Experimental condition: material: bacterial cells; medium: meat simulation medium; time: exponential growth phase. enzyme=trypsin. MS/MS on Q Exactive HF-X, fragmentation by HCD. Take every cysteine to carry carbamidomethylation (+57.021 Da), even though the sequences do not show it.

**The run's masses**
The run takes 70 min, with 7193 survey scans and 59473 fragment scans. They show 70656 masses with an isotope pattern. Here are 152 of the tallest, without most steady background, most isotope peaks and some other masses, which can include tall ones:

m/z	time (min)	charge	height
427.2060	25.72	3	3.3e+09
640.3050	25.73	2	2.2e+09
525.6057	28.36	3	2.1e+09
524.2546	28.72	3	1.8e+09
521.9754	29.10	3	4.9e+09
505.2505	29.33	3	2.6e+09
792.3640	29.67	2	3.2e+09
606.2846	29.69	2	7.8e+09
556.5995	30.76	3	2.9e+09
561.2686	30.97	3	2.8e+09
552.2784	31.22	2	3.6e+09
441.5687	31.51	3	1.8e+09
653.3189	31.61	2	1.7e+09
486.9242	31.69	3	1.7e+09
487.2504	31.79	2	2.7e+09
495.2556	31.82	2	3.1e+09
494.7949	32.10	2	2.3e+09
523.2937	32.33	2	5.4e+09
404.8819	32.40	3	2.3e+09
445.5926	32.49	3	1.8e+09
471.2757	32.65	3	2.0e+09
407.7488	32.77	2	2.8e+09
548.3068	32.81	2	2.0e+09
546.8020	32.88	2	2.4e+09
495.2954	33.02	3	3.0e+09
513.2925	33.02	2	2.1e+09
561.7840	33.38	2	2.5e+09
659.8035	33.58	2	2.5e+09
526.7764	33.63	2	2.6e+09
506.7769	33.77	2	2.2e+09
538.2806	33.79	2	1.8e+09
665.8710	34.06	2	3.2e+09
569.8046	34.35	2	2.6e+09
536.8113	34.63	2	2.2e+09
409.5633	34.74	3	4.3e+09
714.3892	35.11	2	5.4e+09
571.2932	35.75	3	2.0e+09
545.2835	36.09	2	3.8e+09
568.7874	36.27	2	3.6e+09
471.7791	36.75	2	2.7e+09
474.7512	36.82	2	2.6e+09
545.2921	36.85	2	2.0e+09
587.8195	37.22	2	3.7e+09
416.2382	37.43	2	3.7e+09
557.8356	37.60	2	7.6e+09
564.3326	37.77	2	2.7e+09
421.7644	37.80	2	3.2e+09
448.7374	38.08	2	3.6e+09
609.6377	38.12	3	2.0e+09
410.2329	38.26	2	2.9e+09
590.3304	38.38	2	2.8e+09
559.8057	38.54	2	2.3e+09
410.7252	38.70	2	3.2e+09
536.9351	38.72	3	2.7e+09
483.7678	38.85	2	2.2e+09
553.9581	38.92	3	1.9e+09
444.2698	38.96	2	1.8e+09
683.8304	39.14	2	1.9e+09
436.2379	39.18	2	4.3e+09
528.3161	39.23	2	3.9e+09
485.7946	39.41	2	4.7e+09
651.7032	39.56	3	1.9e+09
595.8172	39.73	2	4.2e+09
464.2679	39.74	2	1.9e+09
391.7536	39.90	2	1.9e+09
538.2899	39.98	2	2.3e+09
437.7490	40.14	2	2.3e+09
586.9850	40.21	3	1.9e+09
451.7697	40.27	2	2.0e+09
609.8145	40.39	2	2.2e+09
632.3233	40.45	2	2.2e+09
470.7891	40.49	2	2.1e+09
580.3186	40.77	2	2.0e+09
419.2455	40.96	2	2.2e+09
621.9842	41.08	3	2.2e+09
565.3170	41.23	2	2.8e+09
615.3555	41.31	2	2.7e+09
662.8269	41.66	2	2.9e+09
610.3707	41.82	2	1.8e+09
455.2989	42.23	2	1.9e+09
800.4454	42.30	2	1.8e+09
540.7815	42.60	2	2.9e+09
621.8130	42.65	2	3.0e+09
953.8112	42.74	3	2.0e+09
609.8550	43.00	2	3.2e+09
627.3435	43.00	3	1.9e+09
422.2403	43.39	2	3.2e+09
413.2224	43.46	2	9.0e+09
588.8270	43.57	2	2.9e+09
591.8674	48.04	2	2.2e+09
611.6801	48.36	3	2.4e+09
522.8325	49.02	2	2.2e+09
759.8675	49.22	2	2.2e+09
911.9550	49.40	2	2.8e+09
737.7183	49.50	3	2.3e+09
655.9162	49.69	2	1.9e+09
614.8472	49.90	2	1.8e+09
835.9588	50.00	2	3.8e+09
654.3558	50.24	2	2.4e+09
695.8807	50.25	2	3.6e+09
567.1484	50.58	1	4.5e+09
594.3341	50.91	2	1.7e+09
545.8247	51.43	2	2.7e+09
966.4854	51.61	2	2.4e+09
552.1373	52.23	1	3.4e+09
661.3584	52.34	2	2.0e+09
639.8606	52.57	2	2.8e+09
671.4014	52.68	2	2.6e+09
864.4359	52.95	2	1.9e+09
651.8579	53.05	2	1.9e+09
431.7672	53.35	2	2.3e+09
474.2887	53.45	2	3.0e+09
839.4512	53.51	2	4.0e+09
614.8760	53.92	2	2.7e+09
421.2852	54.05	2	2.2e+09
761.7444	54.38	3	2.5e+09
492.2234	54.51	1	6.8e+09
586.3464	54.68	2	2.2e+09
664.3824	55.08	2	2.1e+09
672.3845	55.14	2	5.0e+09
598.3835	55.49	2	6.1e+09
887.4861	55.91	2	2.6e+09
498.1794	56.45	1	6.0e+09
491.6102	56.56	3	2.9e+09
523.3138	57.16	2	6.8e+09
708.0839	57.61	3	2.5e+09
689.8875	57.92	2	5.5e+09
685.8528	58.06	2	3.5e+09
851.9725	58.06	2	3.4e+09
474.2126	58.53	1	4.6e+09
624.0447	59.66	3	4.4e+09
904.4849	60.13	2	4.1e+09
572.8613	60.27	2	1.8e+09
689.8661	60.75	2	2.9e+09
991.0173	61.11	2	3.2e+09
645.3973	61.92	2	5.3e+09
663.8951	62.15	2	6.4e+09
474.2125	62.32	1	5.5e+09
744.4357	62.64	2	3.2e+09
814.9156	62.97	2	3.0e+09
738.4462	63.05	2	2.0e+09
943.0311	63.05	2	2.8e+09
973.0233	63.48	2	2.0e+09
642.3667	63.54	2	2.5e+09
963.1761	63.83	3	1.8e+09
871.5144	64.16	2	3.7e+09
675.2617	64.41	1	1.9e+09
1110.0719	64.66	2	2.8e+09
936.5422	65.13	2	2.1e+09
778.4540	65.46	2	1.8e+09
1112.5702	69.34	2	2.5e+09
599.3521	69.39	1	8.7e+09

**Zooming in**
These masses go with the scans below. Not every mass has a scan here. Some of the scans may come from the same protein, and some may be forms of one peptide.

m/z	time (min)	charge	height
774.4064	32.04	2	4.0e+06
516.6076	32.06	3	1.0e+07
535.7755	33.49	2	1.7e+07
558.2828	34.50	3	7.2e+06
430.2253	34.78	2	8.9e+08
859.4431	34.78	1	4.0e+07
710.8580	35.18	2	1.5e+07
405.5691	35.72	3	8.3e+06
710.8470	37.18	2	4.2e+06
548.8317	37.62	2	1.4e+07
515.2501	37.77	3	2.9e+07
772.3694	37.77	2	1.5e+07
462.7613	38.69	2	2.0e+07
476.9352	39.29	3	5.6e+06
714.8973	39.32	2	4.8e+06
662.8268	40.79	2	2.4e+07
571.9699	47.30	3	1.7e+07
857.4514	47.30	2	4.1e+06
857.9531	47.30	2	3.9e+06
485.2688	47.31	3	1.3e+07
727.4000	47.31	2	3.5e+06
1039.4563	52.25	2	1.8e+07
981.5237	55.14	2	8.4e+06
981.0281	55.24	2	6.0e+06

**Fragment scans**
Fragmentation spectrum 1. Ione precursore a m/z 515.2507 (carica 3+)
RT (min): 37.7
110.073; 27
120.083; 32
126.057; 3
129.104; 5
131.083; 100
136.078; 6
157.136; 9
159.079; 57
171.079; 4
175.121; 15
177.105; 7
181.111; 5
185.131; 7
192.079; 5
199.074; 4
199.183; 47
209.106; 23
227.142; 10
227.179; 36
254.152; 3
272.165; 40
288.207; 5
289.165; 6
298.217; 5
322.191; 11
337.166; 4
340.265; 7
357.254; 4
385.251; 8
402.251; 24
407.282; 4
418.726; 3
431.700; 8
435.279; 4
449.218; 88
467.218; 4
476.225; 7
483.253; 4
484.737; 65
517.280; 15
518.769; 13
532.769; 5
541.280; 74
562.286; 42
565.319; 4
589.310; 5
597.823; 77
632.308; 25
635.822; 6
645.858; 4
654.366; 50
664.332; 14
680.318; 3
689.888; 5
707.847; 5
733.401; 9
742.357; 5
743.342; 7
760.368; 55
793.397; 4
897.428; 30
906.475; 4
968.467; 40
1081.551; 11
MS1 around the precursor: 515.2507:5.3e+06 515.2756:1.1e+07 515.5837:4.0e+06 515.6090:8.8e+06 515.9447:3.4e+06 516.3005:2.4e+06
Fragment annotation: y1 at 175.12, y2 at 289.17, y3 at 402.25, y4 at 565.32, y6++ at 418.73, y7++ at 483.25, y8++ at 518.77, y9++ at 562.29, y10++ at 635.82, y11++ at 664.33, y12++ at 707.85, b2-H2O at 199.07, immonium F at 120.08, immonium Y at 136.08
Peptide matches:
1. ESGFSAERDYLNR (highly likely, 90%)
Source protein: Histidine--tRNA ligase (hisS, A0AAW8RCM8)

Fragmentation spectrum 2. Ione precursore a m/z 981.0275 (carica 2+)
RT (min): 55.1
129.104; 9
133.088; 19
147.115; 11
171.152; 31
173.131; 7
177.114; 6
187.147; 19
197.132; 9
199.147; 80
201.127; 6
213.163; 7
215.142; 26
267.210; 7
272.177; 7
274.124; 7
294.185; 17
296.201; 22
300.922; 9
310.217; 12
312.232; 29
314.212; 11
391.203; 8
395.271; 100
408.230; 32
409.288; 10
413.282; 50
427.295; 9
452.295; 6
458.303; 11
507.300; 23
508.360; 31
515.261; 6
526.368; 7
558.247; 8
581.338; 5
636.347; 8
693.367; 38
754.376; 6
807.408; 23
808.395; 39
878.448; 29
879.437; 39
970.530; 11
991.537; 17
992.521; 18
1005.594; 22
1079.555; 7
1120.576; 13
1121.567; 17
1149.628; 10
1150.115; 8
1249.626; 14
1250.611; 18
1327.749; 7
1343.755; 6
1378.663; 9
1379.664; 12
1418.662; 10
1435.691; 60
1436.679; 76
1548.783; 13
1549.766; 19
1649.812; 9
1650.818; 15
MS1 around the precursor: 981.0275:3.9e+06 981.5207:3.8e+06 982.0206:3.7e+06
Fragment annotation: y1 at 147.12, y2 at 294.19, y3 at 408.23, y4 at 507.30, y5 at 636.35, y6 at 693.37, y7 at 807.41, y8 at 878.45, y9 at 991.54, y10 at 1120.58, y11 at 1249.63, y12 at 1378.66, y13 at 1435.69, y14 at 1548.78, y15 at 1649.81, b2 at 199.15, b3 at 312.23, b4 at 413.28, b5 at 526.37, b9 at 970.53, y1-H2O at 129.10, y3-NH3 at 391.20, y13-NH3 at 1418.66, b4-H2O at 395.27, b5-H2O at 508.36, a2 at 171.15, internal IT-CO at 187.15, internal IT-H2O at 197.13, internal VI at 213.16, internal IT at 215.14, internal VIT-H2O at 296.20, internal VIT at 314.21, internal VITI at 427.30, y12 iso1 at 1379.66, y15 iso1 at 1650.82
Peptide matches:
1. VVITIGEEELANGEVNFK (almost certain, 99%)
Source protein: Histidine--tRNA ligase (hisS, A0AAW8RCM8)

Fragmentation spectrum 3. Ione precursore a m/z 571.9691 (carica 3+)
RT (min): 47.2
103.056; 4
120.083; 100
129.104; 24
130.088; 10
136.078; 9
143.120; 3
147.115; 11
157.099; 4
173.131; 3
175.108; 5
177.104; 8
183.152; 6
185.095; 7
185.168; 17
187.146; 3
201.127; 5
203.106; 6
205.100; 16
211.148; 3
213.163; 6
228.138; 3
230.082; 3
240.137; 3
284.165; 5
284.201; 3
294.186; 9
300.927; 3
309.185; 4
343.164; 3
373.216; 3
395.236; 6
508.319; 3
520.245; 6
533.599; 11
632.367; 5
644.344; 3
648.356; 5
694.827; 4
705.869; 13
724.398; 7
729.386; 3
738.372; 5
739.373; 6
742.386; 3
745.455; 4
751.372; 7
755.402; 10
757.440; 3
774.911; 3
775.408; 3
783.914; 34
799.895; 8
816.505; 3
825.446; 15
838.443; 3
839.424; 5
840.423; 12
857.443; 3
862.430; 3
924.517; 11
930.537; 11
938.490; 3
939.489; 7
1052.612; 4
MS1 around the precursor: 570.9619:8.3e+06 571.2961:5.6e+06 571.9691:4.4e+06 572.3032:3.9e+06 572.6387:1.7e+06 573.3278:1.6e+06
Fragment annotation: y1 at 147.12, y2 at 294.19, y3 at 395.24, y4 at 508.32, y6 at 724.40, y7 at 825.45, y8 at 924.52, y9 at 1052.61, y11++ at 648.36, y12++ at 705.87, y13++ at 755.40, y14++ at 783.91, b2 at 205.10, y1-H2O at 129.10, y1-NH3 at 130.09, y14-H2O++ at 774.91, y14-NH3++ at 775.41, a2 at 177.10, internal GV at 157.10, internal VT-CO at 173.13, internal VT at 201.13, internal DN at 230.08, immonium F at 120.08
Peptide matches:
1. FGVDNEKVTSELTFK (almost certain, 99%)
Source protein: Acyl carrier protein (acpP, A0A2R8A193)

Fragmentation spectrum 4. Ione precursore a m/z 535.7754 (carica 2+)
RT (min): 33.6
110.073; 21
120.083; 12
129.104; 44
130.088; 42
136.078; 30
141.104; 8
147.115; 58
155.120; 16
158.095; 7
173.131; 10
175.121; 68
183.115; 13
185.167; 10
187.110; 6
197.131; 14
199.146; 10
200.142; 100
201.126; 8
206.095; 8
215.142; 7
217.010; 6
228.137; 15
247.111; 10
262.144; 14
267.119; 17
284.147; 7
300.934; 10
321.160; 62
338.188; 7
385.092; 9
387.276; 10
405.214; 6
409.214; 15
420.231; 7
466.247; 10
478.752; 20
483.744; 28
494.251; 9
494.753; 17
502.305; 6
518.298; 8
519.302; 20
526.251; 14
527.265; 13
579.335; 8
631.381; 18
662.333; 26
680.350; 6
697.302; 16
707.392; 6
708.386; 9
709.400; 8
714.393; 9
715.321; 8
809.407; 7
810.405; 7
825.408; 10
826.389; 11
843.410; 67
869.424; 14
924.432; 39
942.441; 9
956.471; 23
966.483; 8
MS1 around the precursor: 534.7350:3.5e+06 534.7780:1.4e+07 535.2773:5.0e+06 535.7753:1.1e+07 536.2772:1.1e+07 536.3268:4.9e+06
Fragment annotation: y1 at 147.12, y2 at 262.14, y3 at 409.21, y5 at 680.35, y6 at 843.41, y7++ at 478.75, b2 at 228.14, b5 at 662.33, b6 at 809.41, b7 at 924.43, y1-H2O at 129.10, y1-NH3 at 130.09, y6-H2O at 825.41, y6-NH3 at 826.39, a2 at 200.14, parent-NH3++ at 527.27, immonium F at 120.08, immonium Y at 136.08
Peptide matches:
1. NIYRDFDK (almost certain, 99%)
Source protein: Histidine--tRNA ligase (hisS, A0AAW8RCM8)

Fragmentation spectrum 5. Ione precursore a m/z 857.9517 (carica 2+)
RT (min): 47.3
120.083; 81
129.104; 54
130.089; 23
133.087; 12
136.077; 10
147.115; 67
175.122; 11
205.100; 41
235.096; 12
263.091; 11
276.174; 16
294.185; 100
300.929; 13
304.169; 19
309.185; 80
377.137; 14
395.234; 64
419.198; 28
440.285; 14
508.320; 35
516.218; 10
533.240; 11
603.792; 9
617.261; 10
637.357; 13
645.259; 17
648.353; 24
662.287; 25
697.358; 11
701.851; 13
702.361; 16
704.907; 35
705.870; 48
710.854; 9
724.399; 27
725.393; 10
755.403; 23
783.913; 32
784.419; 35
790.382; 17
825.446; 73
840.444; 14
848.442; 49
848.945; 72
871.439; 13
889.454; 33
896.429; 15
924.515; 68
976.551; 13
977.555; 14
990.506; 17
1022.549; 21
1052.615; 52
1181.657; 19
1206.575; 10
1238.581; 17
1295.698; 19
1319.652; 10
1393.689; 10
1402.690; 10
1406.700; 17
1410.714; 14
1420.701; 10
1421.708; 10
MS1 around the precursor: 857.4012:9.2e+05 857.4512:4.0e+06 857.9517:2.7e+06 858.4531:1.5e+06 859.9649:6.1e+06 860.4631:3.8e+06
Fragment annotation: y1 at 147.12, y2 at 294.19, y3 at 395.23, y4 at 508.32, y5 at 637.36, y6 at 724.40, y7 at 825.45, y8 at 924.52, y9 at 1052.62, y10 at 1181.66, y11 at 1295.70, y11++ at 648.35, y12 at 1410.71, y12++ at 705.87, y13++ at 755.40, y14++ at 783.91, b2 at 205.10, b3 at 304.17, b4 at 419.20, b5 at 533.24, b6 at 662.29, b7 at 790.38, b8 at 889.45, b9 at 990.51, b11 at 1206.58, b11++ at 603.79, b12 at 1319.65, b13 at 1420.70, b13++ at 710.85, y1-H2O at 129.10, y1-NH3 at 130.09, y12-NH3 at 1393.69, y12-NH3++ at 697.36, b5-NH3 at 516.22, b6-NH3 at 645.26, b8-H2O at 871.44, b13-H2O at 1402.69, b13-H2O++ at 701.85, a3 at 276.17, parent-H2O++ at 848.44, parent-NH3++ at 848.95, immonium F at 120.08, y14++ iso1 at 784.42, b13 iso1 at 1421.71
Peptide matches:
1. FGVDNEKVTSELTFK with an M+1 precursor (almost certain, 99%)
Source protein: Acyl carrier protein (acpP, A0A2R8A193)

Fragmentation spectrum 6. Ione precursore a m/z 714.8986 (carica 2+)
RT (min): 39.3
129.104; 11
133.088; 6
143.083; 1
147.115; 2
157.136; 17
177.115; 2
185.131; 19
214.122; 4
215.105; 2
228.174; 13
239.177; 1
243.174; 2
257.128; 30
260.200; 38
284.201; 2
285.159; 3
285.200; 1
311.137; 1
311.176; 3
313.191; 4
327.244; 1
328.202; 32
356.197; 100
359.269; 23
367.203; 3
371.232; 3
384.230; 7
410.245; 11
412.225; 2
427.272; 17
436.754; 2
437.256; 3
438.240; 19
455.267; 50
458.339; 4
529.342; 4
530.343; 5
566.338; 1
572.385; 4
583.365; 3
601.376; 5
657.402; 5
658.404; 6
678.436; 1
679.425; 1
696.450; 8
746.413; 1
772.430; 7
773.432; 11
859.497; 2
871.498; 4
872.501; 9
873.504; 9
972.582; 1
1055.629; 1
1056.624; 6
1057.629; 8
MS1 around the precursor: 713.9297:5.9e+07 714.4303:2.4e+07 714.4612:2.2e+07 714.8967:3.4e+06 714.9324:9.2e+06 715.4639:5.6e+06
Fragment annotation: y1 at 147.12, y6 at 746.41, y7 at 859.50, y8 at 972.58, b3-H2O at 311.14
Peptide matches:
1. EAQQLLNDIKEK (highly likely, 90%)
Source protein: ATPase involved in DNA repair (MX635_02525, A0AAW8R6K5)

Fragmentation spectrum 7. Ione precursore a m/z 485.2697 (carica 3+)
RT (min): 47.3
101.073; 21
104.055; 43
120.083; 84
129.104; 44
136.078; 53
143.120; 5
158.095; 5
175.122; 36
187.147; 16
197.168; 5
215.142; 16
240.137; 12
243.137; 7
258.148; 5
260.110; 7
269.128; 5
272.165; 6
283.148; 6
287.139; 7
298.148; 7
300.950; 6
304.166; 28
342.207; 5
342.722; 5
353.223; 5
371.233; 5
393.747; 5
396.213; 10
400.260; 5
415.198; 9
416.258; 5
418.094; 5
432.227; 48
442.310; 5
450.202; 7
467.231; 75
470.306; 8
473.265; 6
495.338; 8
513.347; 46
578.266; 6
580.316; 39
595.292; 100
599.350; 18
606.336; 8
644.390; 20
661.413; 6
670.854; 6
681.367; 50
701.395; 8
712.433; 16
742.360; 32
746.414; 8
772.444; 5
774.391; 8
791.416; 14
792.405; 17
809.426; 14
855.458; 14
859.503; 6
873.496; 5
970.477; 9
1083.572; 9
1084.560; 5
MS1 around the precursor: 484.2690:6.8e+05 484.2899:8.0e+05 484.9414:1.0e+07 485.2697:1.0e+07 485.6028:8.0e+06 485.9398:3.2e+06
Fragment annotation: y1 at 175.12, y2 at 304.17, y3 at 432.23, y4 at 595.29, y4++ at 298.15, y5 at 742.36, y7 at 970.48, y8 at 1083.57, y9++ at 606.34, y10++ at 670.85, b2 at 243.14, b3 at 371.23, b5 at 599.35, b6 at 712.43, b7 at 859.50, y1-NH3 at 158.10, y2-NH3 at 287.14, y3-NH3 at 415.20, y4-NH3 at 578.27, b3-H2O at 353.22, a2 at 215.14, internal EK-H2O at 240.14, internal EK at 258.15, internal LDL at 342.21, internal KLDL at 470.31, immonium Q at 101.07, immonium F at 120.08, immonium Y at 136.08
Peptide matches:
1. IEKLDLFYQER (almost certain, 99%)
Source protein: ATPase involved in DNA repair (MX635_02525, A0AAW8R6K5)
Probable co-eluting peptide: KTLGLMQTLYER (3+), giving b4 at 400.26, y3 at 467.23, b5 at 513.35, y4 at 580.32, b6 at 644.39, y5 at 681.37, b7 at 772.44, y6 at 809.43, b8 at 873.50

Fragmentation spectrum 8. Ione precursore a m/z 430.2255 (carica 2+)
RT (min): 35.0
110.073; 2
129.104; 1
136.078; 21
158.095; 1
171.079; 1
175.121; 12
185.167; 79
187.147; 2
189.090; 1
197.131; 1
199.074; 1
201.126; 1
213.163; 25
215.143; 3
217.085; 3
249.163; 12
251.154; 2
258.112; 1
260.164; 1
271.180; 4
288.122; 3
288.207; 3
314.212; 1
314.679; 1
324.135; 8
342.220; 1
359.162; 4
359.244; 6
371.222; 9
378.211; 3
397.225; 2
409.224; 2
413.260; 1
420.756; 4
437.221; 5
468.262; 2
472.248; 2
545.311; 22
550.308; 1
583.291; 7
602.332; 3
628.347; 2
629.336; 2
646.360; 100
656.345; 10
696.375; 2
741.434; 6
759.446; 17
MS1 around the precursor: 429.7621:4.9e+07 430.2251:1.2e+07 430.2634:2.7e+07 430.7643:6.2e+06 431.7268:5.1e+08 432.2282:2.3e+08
Fragment annotation: y2 at 260.16, y3 at 397.23, y4 at 468.26, y5 at 583.29, y6 at 696.38, a2 at 249.16, immonium H at 110.07, immonium Y at 136.08
Peptide matches:
1. YIDAHLQ (highly likely, 90%)
Source protein: Acyl carrier protein (acpP, A0A2R8A193)
Probable co-eluting peptide: VLTDAAIR (2+), giving y1 at 175.12, b2 at 213.16, y2 at 288.21, b3 at 314.21, y3 at 359.24, y5 at 545.31, y6 at 646.36, y7 at 759.45

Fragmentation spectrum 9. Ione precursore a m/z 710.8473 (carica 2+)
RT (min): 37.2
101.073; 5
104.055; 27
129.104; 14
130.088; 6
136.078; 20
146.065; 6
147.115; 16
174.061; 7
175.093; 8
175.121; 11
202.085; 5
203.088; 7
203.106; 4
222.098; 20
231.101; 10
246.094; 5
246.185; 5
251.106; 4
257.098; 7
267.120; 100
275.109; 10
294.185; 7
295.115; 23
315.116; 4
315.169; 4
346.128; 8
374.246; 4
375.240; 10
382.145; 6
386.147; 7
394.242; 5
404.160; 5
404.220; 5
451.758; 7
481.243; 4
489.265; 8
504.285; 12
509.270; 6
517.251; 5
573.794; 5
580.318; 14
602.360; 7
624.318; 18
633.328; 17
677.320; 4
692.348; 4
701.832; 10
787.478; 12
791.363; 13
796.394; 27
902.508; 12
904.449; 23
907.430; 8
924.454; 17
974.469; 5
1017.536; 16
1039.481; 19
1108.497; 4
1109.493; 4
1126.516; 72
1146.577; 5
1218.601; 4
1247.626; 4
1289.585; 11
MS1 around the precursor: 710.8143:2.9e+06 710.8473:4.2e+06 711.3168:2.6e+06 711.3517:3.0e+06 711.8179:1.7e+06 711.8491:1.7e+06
Fragment annotation: y1 at 147.12, y4 at 404.22, y7 at 677.32, y8 at 791.36, y9 at 904.45, y10 at 1017.54, y10++ at 509.27, b2 at 203.09, b5 at 517.25, y1-H2O at 129.10, y1-NH3 at 130.09, a2 at 175.09, internal SNI at 315.17, immonium M at 104.06
Peptide matches:
1. MASNIINSAN(deam)GEAK (highly likely, 95%)
Source protein: ATPase involved in DNA repair (MX635_02525, A0AAW8R6K5)

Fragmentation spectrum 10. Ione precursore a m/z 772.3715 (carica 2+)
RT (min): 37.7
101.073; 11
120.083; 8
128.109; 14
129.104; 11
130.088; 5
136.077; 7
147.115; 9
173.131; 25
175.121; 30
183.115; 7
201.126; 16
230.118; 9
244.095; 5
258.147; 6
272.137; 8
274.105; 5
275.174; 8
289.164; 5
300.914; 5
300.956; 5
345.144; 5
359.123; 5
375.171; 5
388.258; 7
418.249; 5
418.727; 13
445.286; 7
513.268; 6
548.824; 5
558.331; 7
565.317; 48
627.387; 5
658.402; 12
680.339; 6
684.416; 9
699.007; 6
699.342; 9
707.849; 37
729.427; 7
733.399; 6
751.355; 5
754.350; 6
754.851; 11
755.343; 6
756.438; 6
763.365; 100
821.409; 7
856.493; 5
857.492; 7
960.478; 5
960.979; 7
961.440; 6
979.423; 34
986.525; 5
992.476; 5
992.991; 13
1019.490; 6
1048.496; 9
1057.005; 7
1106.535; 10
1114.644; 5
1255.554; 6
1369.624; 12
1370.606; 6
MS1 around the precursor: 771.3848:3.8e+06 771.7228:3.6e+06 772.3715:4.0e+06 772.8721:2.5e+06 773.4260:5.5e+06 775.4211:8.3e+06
Same neutral mass as scan 1, in a different charge state and at about the same time. Recurring here: that scan's y1, y2, y4, y6++ and y12++.
Fragment annotation: y1 at 175.12, y2 at 289.16, y4 at 565.32, y5 at 680.34, y6++ at 418.73, y12++ at 707.85, b3 at 274.11, b9 at 979.42, b11 at 1255.55, b12 at 1369.62, y2-NH3 at 272.14, y8-NH3 at 1019.49, y9-NH3 at 1106.54, y12-NH3++ at 699.34, parent-H2O++ at 763.37, immonium F at 120.08, immonium Y at 136.08
Peptide matches:
1. ESGFSAERDYLNR (almost certain, 99%)
Source protein: Histidine--tRNA ligase (hisS, A0AAW8RCM8)

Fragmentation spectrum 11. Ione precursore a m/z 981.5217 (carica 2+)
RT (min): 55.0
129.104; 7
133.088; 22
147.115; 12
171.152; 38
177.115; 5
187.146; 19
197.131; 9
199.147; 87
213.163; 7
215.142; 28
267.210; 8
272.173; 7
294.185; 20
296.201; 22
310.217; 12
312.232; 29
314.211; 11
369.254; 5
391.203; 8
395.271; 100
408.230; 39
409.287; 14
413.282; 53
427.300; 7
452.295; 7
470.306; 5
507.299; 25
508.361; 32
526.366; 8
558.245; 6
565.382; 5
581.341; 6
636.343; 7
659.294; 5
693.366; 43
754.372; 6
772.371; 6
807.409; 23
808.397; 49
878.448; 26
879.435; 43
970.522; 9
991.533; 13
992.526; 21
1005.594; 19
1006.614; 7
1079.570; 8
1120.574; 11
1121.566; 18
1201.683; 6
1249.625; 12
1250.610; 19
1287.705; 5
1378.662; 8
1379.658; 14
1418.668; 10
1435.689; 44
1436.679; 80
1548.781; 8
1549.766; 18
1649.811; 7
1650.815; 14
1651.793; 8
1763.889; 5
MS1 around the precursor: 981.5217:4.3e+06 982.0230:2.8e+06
Relative to scan 2, this peptide measures about 0.99 Da heavier. The peaks in common include scan 2's b5, b9, y1, y2, y3, y4, y5 and y6. Shifted by that mass: scan 2's y7 to 808.40, y8 to 879.44, y9 to 992.53, y10 to 1121.57, y11 to 1250.61.
Fragment annotation: y1 at 147.12, y2 at 294.19, y3 at 408.23, y4 at 507.30, y5 at 636.34, y6 at 693.37, y7 at 808.40, y8 at 879.44, y9 at 992.53, y10 at 1121.57, y11 at 1250.61, y12 at 1379.66, y13 at 1436.68, y14 at 1549.77, y15 at 1650.82, y16 at 1763.89, b2 at 199.15, b3 at 312.23, b4 at 413.28, b5 at 526.37, b9 at 970.52, y1-H2O at 129.10, y3-NH3 at 391.20, y13-H2O at 1418.67, b4-H2O at 395.27, b5-H2O at 508.36, b6-H2O at 565.38, a2 at 171.15, internal IT-CO at 187.15, internal IT-H2O at 197.13, internal VI at 213.16, internal IT at 215.14, internal VIT-H2O at 296.20, internal VIT at 314.21, internal VITI at 427.30
Peptide matches:
1. VVITIGEEELAN(deam)GEVNFK (almost certain, 98%)
Source protein: Histidine--tRNA ligase (hisS, A0AAW8RCM8)

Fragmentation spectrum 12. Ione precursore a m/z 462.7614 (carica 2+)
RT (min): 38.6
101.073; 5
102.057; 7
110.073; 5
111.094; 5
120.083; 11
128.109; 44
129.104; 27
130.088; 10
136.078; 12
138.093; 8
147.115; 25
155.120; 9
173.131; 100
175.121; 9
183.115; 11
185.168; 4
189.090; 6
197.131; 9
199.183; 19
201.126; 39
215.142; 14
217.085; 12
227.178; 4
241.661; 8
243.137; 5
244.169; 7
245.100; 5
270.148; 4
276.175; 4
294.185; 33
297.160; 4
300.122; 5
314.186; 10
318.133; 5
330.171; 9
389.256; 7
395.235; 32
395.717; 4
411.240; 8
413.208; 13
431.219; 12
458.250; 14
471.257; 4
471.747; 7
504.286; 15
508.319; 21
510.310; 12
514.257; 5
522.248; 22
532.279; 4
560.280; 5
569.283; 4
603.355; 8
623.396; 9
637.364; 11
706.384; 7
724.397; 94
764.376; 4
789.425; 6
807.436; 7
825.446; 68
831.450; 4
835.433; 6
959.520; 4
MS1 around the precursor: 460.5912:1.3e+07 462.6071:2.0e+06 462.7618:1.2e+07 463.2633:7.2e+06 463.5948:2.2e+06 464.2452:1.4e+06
Compared with scan 3, this peptide measures about 789.38 Da lighter. Shared peaks include scan 3's y1, y2, y3, y4, y6 and y7.
Fragment annotation: y1 at 147.12, y2 at 294.19, y3 at 395.24, y4 at 508.32, y5 at 637.36, y6 at 724.40, y7 at 825.45, b2 at 201.13, y1-H2O at 129.10, y1-NH3 at 130.09, y2-H2O at 276.18, y6-H2O at 706.38, y7-H2O at 807.44, b2-H2O at 183.12, b3-H2O at 270.15, a2 at 173.13, internal TS at 189.09, internal LT-H2O at 197.13, internal LT at 215.14, internal SE at 217.09, internal EL at 243.14, internal TSE-H2O at 300.12, internal TSE at 318.13, internal SEL at 330.17, internal TSEL at 431.22, immonium E at 102.06, immonium F at 120.08
Peptide matches:
1. VTSELTFK (almost certain, 99%)
Source protein: Acyl carrier protein (acpP, A0A2R8A193)
Probable co-eluting peptide: KANPVILEPM(ox)MK (3+), giving b3 at 314.19, b4 at 411.24, b5 at 510.31, y4 at 522.25, b6 at 623.40, y6 at 764.38

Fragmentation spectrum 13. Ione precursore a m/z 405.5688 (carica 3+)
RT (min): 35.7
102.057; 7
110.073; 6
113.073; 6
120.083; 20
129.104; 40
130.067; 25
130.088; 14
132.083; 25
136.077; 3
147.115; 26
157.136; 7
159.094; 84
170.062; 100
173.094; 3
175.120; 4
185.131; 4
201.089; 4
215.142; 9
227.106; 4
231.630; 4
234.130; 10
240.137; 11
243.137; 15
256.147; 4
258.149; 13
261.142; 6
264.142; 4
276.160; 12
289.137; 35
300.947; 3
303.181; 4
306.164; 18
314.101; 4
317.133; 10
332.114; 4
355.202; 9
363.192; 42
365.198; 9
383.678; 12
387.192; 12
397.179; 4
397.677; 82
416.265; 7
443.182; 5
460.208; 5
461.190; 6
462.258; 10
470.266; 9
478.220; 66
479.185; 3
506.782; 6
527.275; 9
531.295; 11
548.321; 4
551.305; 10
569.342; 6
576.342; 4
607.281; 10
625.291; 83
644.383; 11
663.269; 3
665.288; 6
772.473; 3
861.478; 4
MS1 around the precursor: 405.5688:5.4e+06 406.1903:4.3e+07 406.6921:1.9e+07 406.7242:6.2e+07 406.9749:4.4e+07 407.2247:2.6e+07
Fragment annotation: y1 at 175.12, y3 at 303.18, y4 at 416.27, y5 at 531.30, y6 at 644.38, y7 at 772.47, y10++ at 551.31, b2 at 185.13, y9-H2O++ at 506.78, a2 at 157.14, immonium E at 102.06
Peptide matches:
1. IAEEKIDLAGR (highly likely, 90%)
Source protein: ATPase involved in DNA repair (MX635_02525, A0AAW8R6K5)

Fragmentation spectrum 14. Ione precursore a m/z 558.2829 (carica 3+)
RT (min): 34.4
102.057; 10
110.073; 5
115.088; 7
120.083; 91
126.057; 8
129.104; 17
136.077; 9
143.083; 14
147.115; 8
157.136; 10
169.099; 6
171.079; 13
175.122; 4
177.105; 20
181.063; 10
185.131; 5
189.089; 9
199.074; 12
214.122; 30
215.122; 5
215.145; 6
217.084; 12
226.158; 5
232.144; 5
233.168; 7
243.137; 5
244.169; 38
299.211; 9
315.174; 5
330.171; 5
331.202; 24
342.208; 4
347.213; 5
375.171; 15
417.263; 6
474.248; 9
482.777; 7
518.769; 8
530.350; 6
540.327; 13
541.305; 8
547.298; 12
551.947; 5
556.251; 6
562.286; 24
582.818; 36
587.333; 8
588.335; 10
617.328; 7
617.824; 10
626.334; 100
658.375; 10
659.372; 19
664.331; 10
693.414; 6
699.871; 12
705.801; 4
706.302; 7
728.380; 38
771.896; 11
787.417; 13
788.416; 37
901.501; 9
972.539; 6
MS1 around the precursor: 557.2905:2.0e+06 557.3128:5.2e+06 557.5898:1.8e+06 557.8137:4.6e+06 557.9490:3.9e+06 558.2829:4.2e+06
Fragment annotation: y1 at 147.12, y3 at 417.26, y4 at 530.35, y5 at 693.41, y5++ at 347.21, y7++ at 482.78, y8++ at 547.30, y9++ at 582.82, y10++ at 626.33, y11++ at 699.87, y12++ at 728.38, y13++ at 771.90, b2 at 217.08, y1-H2O at 129.10, y10-H2O++ at 617.33, y10-NH3++ at 617.82, b2-H2O at 199.07, a1 at 102.06, a2 at 189.09, parent-H2O+++ at 551.95, immonium F at 120.08, immonium Y at 136.08
Peptide matches:
1. ESGFSAERDYLNRK with an M+1 precursor (almost certain, 99%)
Source protein: Histidine--tRNA ligase (hisS, A0AAW8RCM8)

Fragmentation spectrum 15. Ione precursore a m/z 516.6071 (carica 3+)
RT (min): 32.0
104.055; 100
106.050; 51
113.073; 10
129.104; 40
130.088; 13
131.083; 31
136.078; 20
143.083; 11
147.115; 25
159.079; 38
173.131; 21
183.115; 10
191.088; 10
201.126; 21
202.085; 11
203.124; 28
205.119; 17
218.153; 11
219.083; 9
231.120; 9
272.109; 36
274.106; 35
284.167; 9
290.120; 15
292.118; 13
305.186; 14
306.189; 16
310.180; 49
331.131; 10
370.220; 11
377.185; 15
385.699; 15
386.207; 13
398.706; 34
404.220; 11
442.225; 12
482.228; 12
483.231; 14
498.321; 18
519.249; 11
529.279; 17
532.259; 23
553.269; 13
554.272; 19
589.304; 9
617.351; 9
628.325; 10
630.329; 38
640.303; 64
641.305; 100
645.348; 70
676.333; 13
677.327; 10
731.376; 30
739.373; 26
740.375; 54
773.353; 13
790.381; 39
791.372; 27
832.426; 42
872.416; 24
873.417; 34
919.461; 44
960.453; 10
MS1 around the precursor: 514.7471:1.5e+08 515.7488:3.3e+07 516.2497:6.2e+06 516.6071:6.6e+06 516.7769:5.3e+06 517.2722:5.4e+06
Fragment annotation: y1 at 147.12, y2 at 218.15, y4 at 404.22, y6 at 589.30, y7 at 676.33, y8 at 790.38, b5 at 532.26, b6 at 645.35, y1-H2O at 129.10, y1-NH3 at 130.09, y2-NH3 at 201.13, y4-H2O at 386.21, y8-NH3 at 773.35, b6-NH3 at 628.33, a6 at 617.35, internal MAS-H2O at 272.11, internal MAS at 290.12, immonium M at 104.06
Peptide matches:
1. KMASNIINSANGEAK (almost certain, 99%)
Source protein: ATPase involved in DNA repair (MX635_02525, A0AAW8R6K5)

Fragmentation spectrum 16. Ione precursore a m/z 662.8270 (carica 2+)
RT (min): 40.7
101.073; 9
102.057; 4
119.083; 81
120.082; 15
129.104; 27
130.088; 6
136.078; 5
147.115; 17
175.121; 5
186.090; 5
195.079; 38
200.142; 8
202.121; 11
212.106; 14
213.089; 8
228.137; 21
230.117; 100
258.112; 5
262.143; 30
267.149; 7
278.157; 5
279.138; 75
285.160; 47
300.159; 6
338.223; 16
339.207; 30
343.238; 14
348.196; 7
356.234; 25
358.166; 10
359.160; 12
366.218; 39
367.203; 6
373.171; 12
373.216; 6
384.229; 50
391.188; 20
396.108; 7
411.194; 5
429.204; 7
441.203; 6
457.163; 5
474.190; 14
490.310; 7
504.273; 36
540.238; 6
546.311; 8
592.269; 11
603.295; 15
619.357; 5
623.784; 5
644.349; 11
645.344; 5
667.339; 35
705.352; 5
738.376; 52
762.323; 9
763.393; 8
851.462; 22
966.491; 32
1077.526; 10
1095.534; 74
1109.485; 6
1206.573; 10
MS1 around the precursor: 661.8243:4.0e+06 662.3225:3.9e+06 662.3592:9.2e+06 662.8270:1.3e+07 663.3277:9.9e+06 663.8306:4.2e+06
Fragment annotation: y1 at 147.12, y2 at 262.14, y3 at 391.19, y4 at 504.27, y5 at 667.34, y6 at 738.38, y7 at 851.46, y8 at 966.49, y9 at 1095.53, b2 at 230.12, b3 at 359.16, b4 at 474.19, y1-H2O at 129.10, y1-NH3 at 130.09, y9-H2O at 1077.53, y10-NH3 at 1206.57, y10-H2O++ at 603.30, b2-H2O at 212.11, b2-NH3 at 213.09, b4-NH3 at 457.16, a2 at 202.12, internal QE at 258.11, internal DIA at 300.16, internal IAY at 348.20, internal EDI at 358.17, internal EDIA at 429.20, immonium Q at 101.07, immonium E at 102.06, immonium Y at 136.08
Peptide matches:
1. TQEDIAYLEDK (almost certain, 99%)
Source protein: ATPase involved in DNA repair (MX635_02525, A0AAW8R6K5)

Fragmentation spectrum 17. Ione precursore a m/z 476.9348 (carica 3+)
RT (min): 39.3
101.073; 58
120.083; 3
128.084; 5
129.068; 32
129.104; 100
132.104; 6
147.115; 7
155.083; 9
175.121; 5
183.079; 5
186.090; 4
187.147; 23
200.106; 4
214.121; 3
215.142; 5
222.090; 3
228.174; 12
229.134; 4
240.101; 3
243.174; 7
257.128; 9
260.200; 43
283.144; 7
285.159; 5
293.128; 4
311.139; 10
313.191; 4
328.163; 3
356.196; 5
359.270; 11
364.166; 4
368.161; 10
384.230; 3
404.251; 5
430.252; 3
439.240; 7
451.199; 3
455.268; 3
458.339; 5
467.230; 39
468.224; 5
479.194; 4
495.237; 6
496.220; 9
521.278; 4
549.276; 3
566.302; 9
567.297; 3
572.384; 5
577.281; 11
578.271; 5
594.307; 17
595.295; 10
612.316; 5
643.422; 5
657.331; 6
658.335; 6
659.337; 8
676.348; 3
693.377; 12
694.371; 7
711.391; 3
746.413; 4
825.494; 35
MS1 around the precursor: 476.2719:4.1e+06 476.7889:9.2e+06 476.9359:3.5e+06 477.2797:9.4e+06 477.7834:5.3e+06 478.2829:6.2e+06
Fragment annotation: y1 at 147.12, y3 at 404.25, y6 at 746.41, y7++ at 430.25, b2-H2O at 183.08, b3-H2O at 311.14
Peptide matches:
1. EAQQLLNDIKEK (highly likely, 90%)
Source protein: ATPase involved in DNA repair (MX635_02525, A0AAW8R6K5)

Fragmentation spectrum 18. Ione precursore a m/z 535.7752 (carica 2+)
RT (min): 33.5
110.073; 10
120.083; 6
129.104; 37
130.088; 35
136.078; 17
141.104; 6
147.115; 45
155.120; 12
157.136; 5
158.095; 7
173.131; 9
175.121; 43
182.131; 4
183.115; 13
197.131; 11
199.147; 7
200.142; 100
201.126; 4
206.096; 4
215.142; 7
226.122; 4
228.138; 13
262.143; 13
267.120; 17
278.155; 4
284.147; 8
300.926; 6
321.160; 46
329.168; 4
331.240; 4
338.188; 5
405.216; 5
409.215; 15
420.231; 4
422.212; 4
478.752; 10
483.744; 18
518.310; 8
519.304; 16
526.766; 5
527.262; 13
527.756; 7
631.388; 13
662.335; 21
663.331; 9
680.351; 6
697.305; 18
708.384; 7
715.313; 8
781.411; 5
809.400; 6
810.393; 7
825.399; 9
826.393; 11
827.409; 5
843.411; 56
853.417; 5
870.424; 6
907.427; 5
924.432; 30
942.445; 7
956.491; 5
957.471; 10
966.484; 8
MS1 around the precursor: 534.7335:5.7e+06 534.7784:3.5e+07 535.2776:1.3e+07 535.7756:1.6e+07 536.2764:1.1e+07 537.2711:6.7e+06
The same precursor as scan 4 and at about the same time. Recurring here: scan 4's b6, b7, y1, y2, y3, y5, y6 and y7++.
Fragment annotation: y1 at 147.12, y2 at 262.14, y3 at 409.22, y5 at 680.35, y6 at 843.41, y6++ at 422.21, y7 at 956.49, y7++ at 478.75, b2 at 228.14, b5 at 662.34, b6 at 809.40, b7 at 924.43, y1-H2O at 129.10, y1-NH3 at 130.09, y6-H2O at 825.40, y6-NH3 at 826.39, a2 at 200.14, a6 at 781.41, parent-H2O++ at 526.77, parent-NH3++ at 527.26, immonium F at 120.08, immonium Y at 136.08
Peptide matches:
1. NIYRDFDK (almost certain, 99%)
Source protein: Histidine--tRNA ligase (hisS, A0AAW8RCM8)

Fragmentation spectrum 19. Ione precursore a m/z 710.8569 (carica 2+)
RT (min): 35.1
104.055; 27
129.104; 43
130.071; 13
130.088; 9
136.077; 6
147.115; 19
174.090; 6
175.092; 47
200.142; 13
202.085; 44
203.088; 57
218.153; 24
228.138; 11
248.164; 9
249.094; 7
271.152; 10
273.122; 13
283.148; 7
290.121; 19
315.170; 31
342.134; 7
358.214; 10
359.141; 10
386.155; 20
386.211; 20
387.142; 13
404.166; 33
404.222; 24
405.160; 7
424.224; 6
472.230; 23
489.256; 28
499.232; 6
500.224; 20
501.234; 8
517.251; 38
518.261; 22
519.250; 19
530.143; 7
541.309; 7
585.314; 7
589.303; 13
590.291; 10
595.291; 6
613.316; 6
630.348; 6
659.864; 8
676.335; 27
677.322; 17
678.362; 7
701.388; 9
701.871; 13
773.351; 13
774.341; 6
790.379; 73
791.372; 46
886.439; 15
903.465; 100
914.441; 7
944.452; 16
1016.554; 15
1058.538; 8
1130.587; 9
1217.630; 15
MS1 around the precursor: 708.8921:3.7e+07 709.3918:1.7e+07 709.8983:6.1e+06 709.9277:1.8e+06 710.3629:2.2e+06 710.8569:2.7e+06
Fragment annotation: y1 at 147.12, y2 at 218.15, y4 at 404.22, y5 at 518.26, y6 at 589.30, y7 at 676.34, y8 at 790.38, y9 at 903.47, y10 at 1016.55, y11 at 1130.59, y12 at 1217.63, b2 at 203.09, b3 at 290.12, b4 at 404.17, b5 at 517.25, y1-H2O at 129.10, y1-NH3 at 130.09, y2-H2O at 200.14, y4-H2O at 386.21, y5-NH3 at 501.23, y8-NH3 at 773.35, y9-NH3 at 886.44, b4-H2O at 386.16, b4-NH3 at 387.14, b5-NH3 at 500.22, b6-NH3 at 613.32, a2 at 175.09, a5 at 489.26, internal SN-CO at 174.09, internal SN at 202.09, internal NI at 228.14, internal ASN at 273.12, internal SNI at 315.17, immonium M at 104.06
Peptide matches:
1. MASNIINSANGEAK with an M+1 precursor (almost certain, 99%)
Source protein: ATPase involved in DNA repair (MX635_02525, A0AAW8R6K5)

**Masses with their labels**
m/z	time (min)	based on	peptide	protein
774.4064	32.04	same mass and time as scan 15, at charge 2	KMASNIINSANGEAK	ATPase involved in DNA repair (A0AAW8R6K5)
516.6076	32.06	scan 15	KMASNIINSANGEAK	ATPase involved in DNA repair (A0AAW8R6K5)
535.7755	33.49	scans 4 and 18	NIYRDFDK	hisS
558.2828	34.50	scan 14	ESGFSAERDYLNRK with an M+1 precursor	hisS
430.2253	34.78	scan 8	YIDAHLQ	acpP
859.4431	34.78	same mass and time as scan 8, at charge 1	YIDAHLQ	acpP
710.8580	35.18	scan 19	MASNIINSANGEAK with an M+1 precursor	ATPase involved in DNA repair (A0AAW8R6K5)
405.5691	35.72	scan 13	IAEEKIDLAGR	ATPase involved in DNA repair (A0AAW8R6K5)
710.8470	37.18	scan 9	MASNIINSAN(deam)GEAK	ATPase involved in DNA repair (A0AAW8R6K5)
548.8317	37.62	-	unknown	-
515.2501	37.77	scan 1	ESGFSAERDYLNR	hisS
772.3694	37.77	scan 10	ESGFSAERDYLNR	hisS
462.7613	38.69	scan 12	VTSELTFK	acpP
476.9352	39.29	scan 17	EAQQLLNDIKEK	ATPase involved in DNA repair (A0AAW8R6K5)
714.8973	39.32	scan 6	EAQQLLNDIKEK	ATPase involved in DNA repair (A0AAW8R6K5)
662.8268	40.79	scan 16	TQEDIAYLEDK	ATPase involved in DNA repair (A0AAW8R6K5)
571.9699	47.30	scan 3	FGVDNEKVTSELTFK	acpP
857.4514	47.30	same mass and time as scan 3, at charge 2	FGVDNEKVTSELTFK	acpP
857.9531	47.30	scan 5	FGVDNEKVTSELTFK with an M+1 precursor	acpP
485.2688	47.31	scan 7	IEKLDLFYQER	ATPase involved in DNA repair (A0AAW8R6K5)
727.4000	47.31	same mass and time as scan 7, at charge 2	IEKLDLFYQER	ATPase involved in DNA repair (A0AAW8R6K5)
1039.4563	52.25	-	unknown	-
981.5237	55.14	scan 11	VVITIGEEELAN(deam)GEVNFK	hisS
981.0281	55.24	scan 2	VVITIGEEELANGEVNFK	hisS

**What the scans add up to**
- Scans 1, 2, 4, 10, 11, 14 and 18: 4 peptides of Histidine--tRNA ligase (hisS, A0AAW8RCM8). These scans cover residues 355-368, 383-400 and 414-421 of its 440 residues.
- Scans 3, 5, 8 and 12: 3 peptides of Acyl carrier protein (acpP, A0A2R8A193). These scans cover residues 18-32 and 74-80 of its 80 residues.
- Scans 6, 7, 9, 13, 15, 16, 17 and 19: 6 peptides of ATPase involved in DNA repair (MX635_02525, A0AAW8R6K5). These scans cover residues 280-290, 312-334, 362-376 and 484-494 of its 653 residues.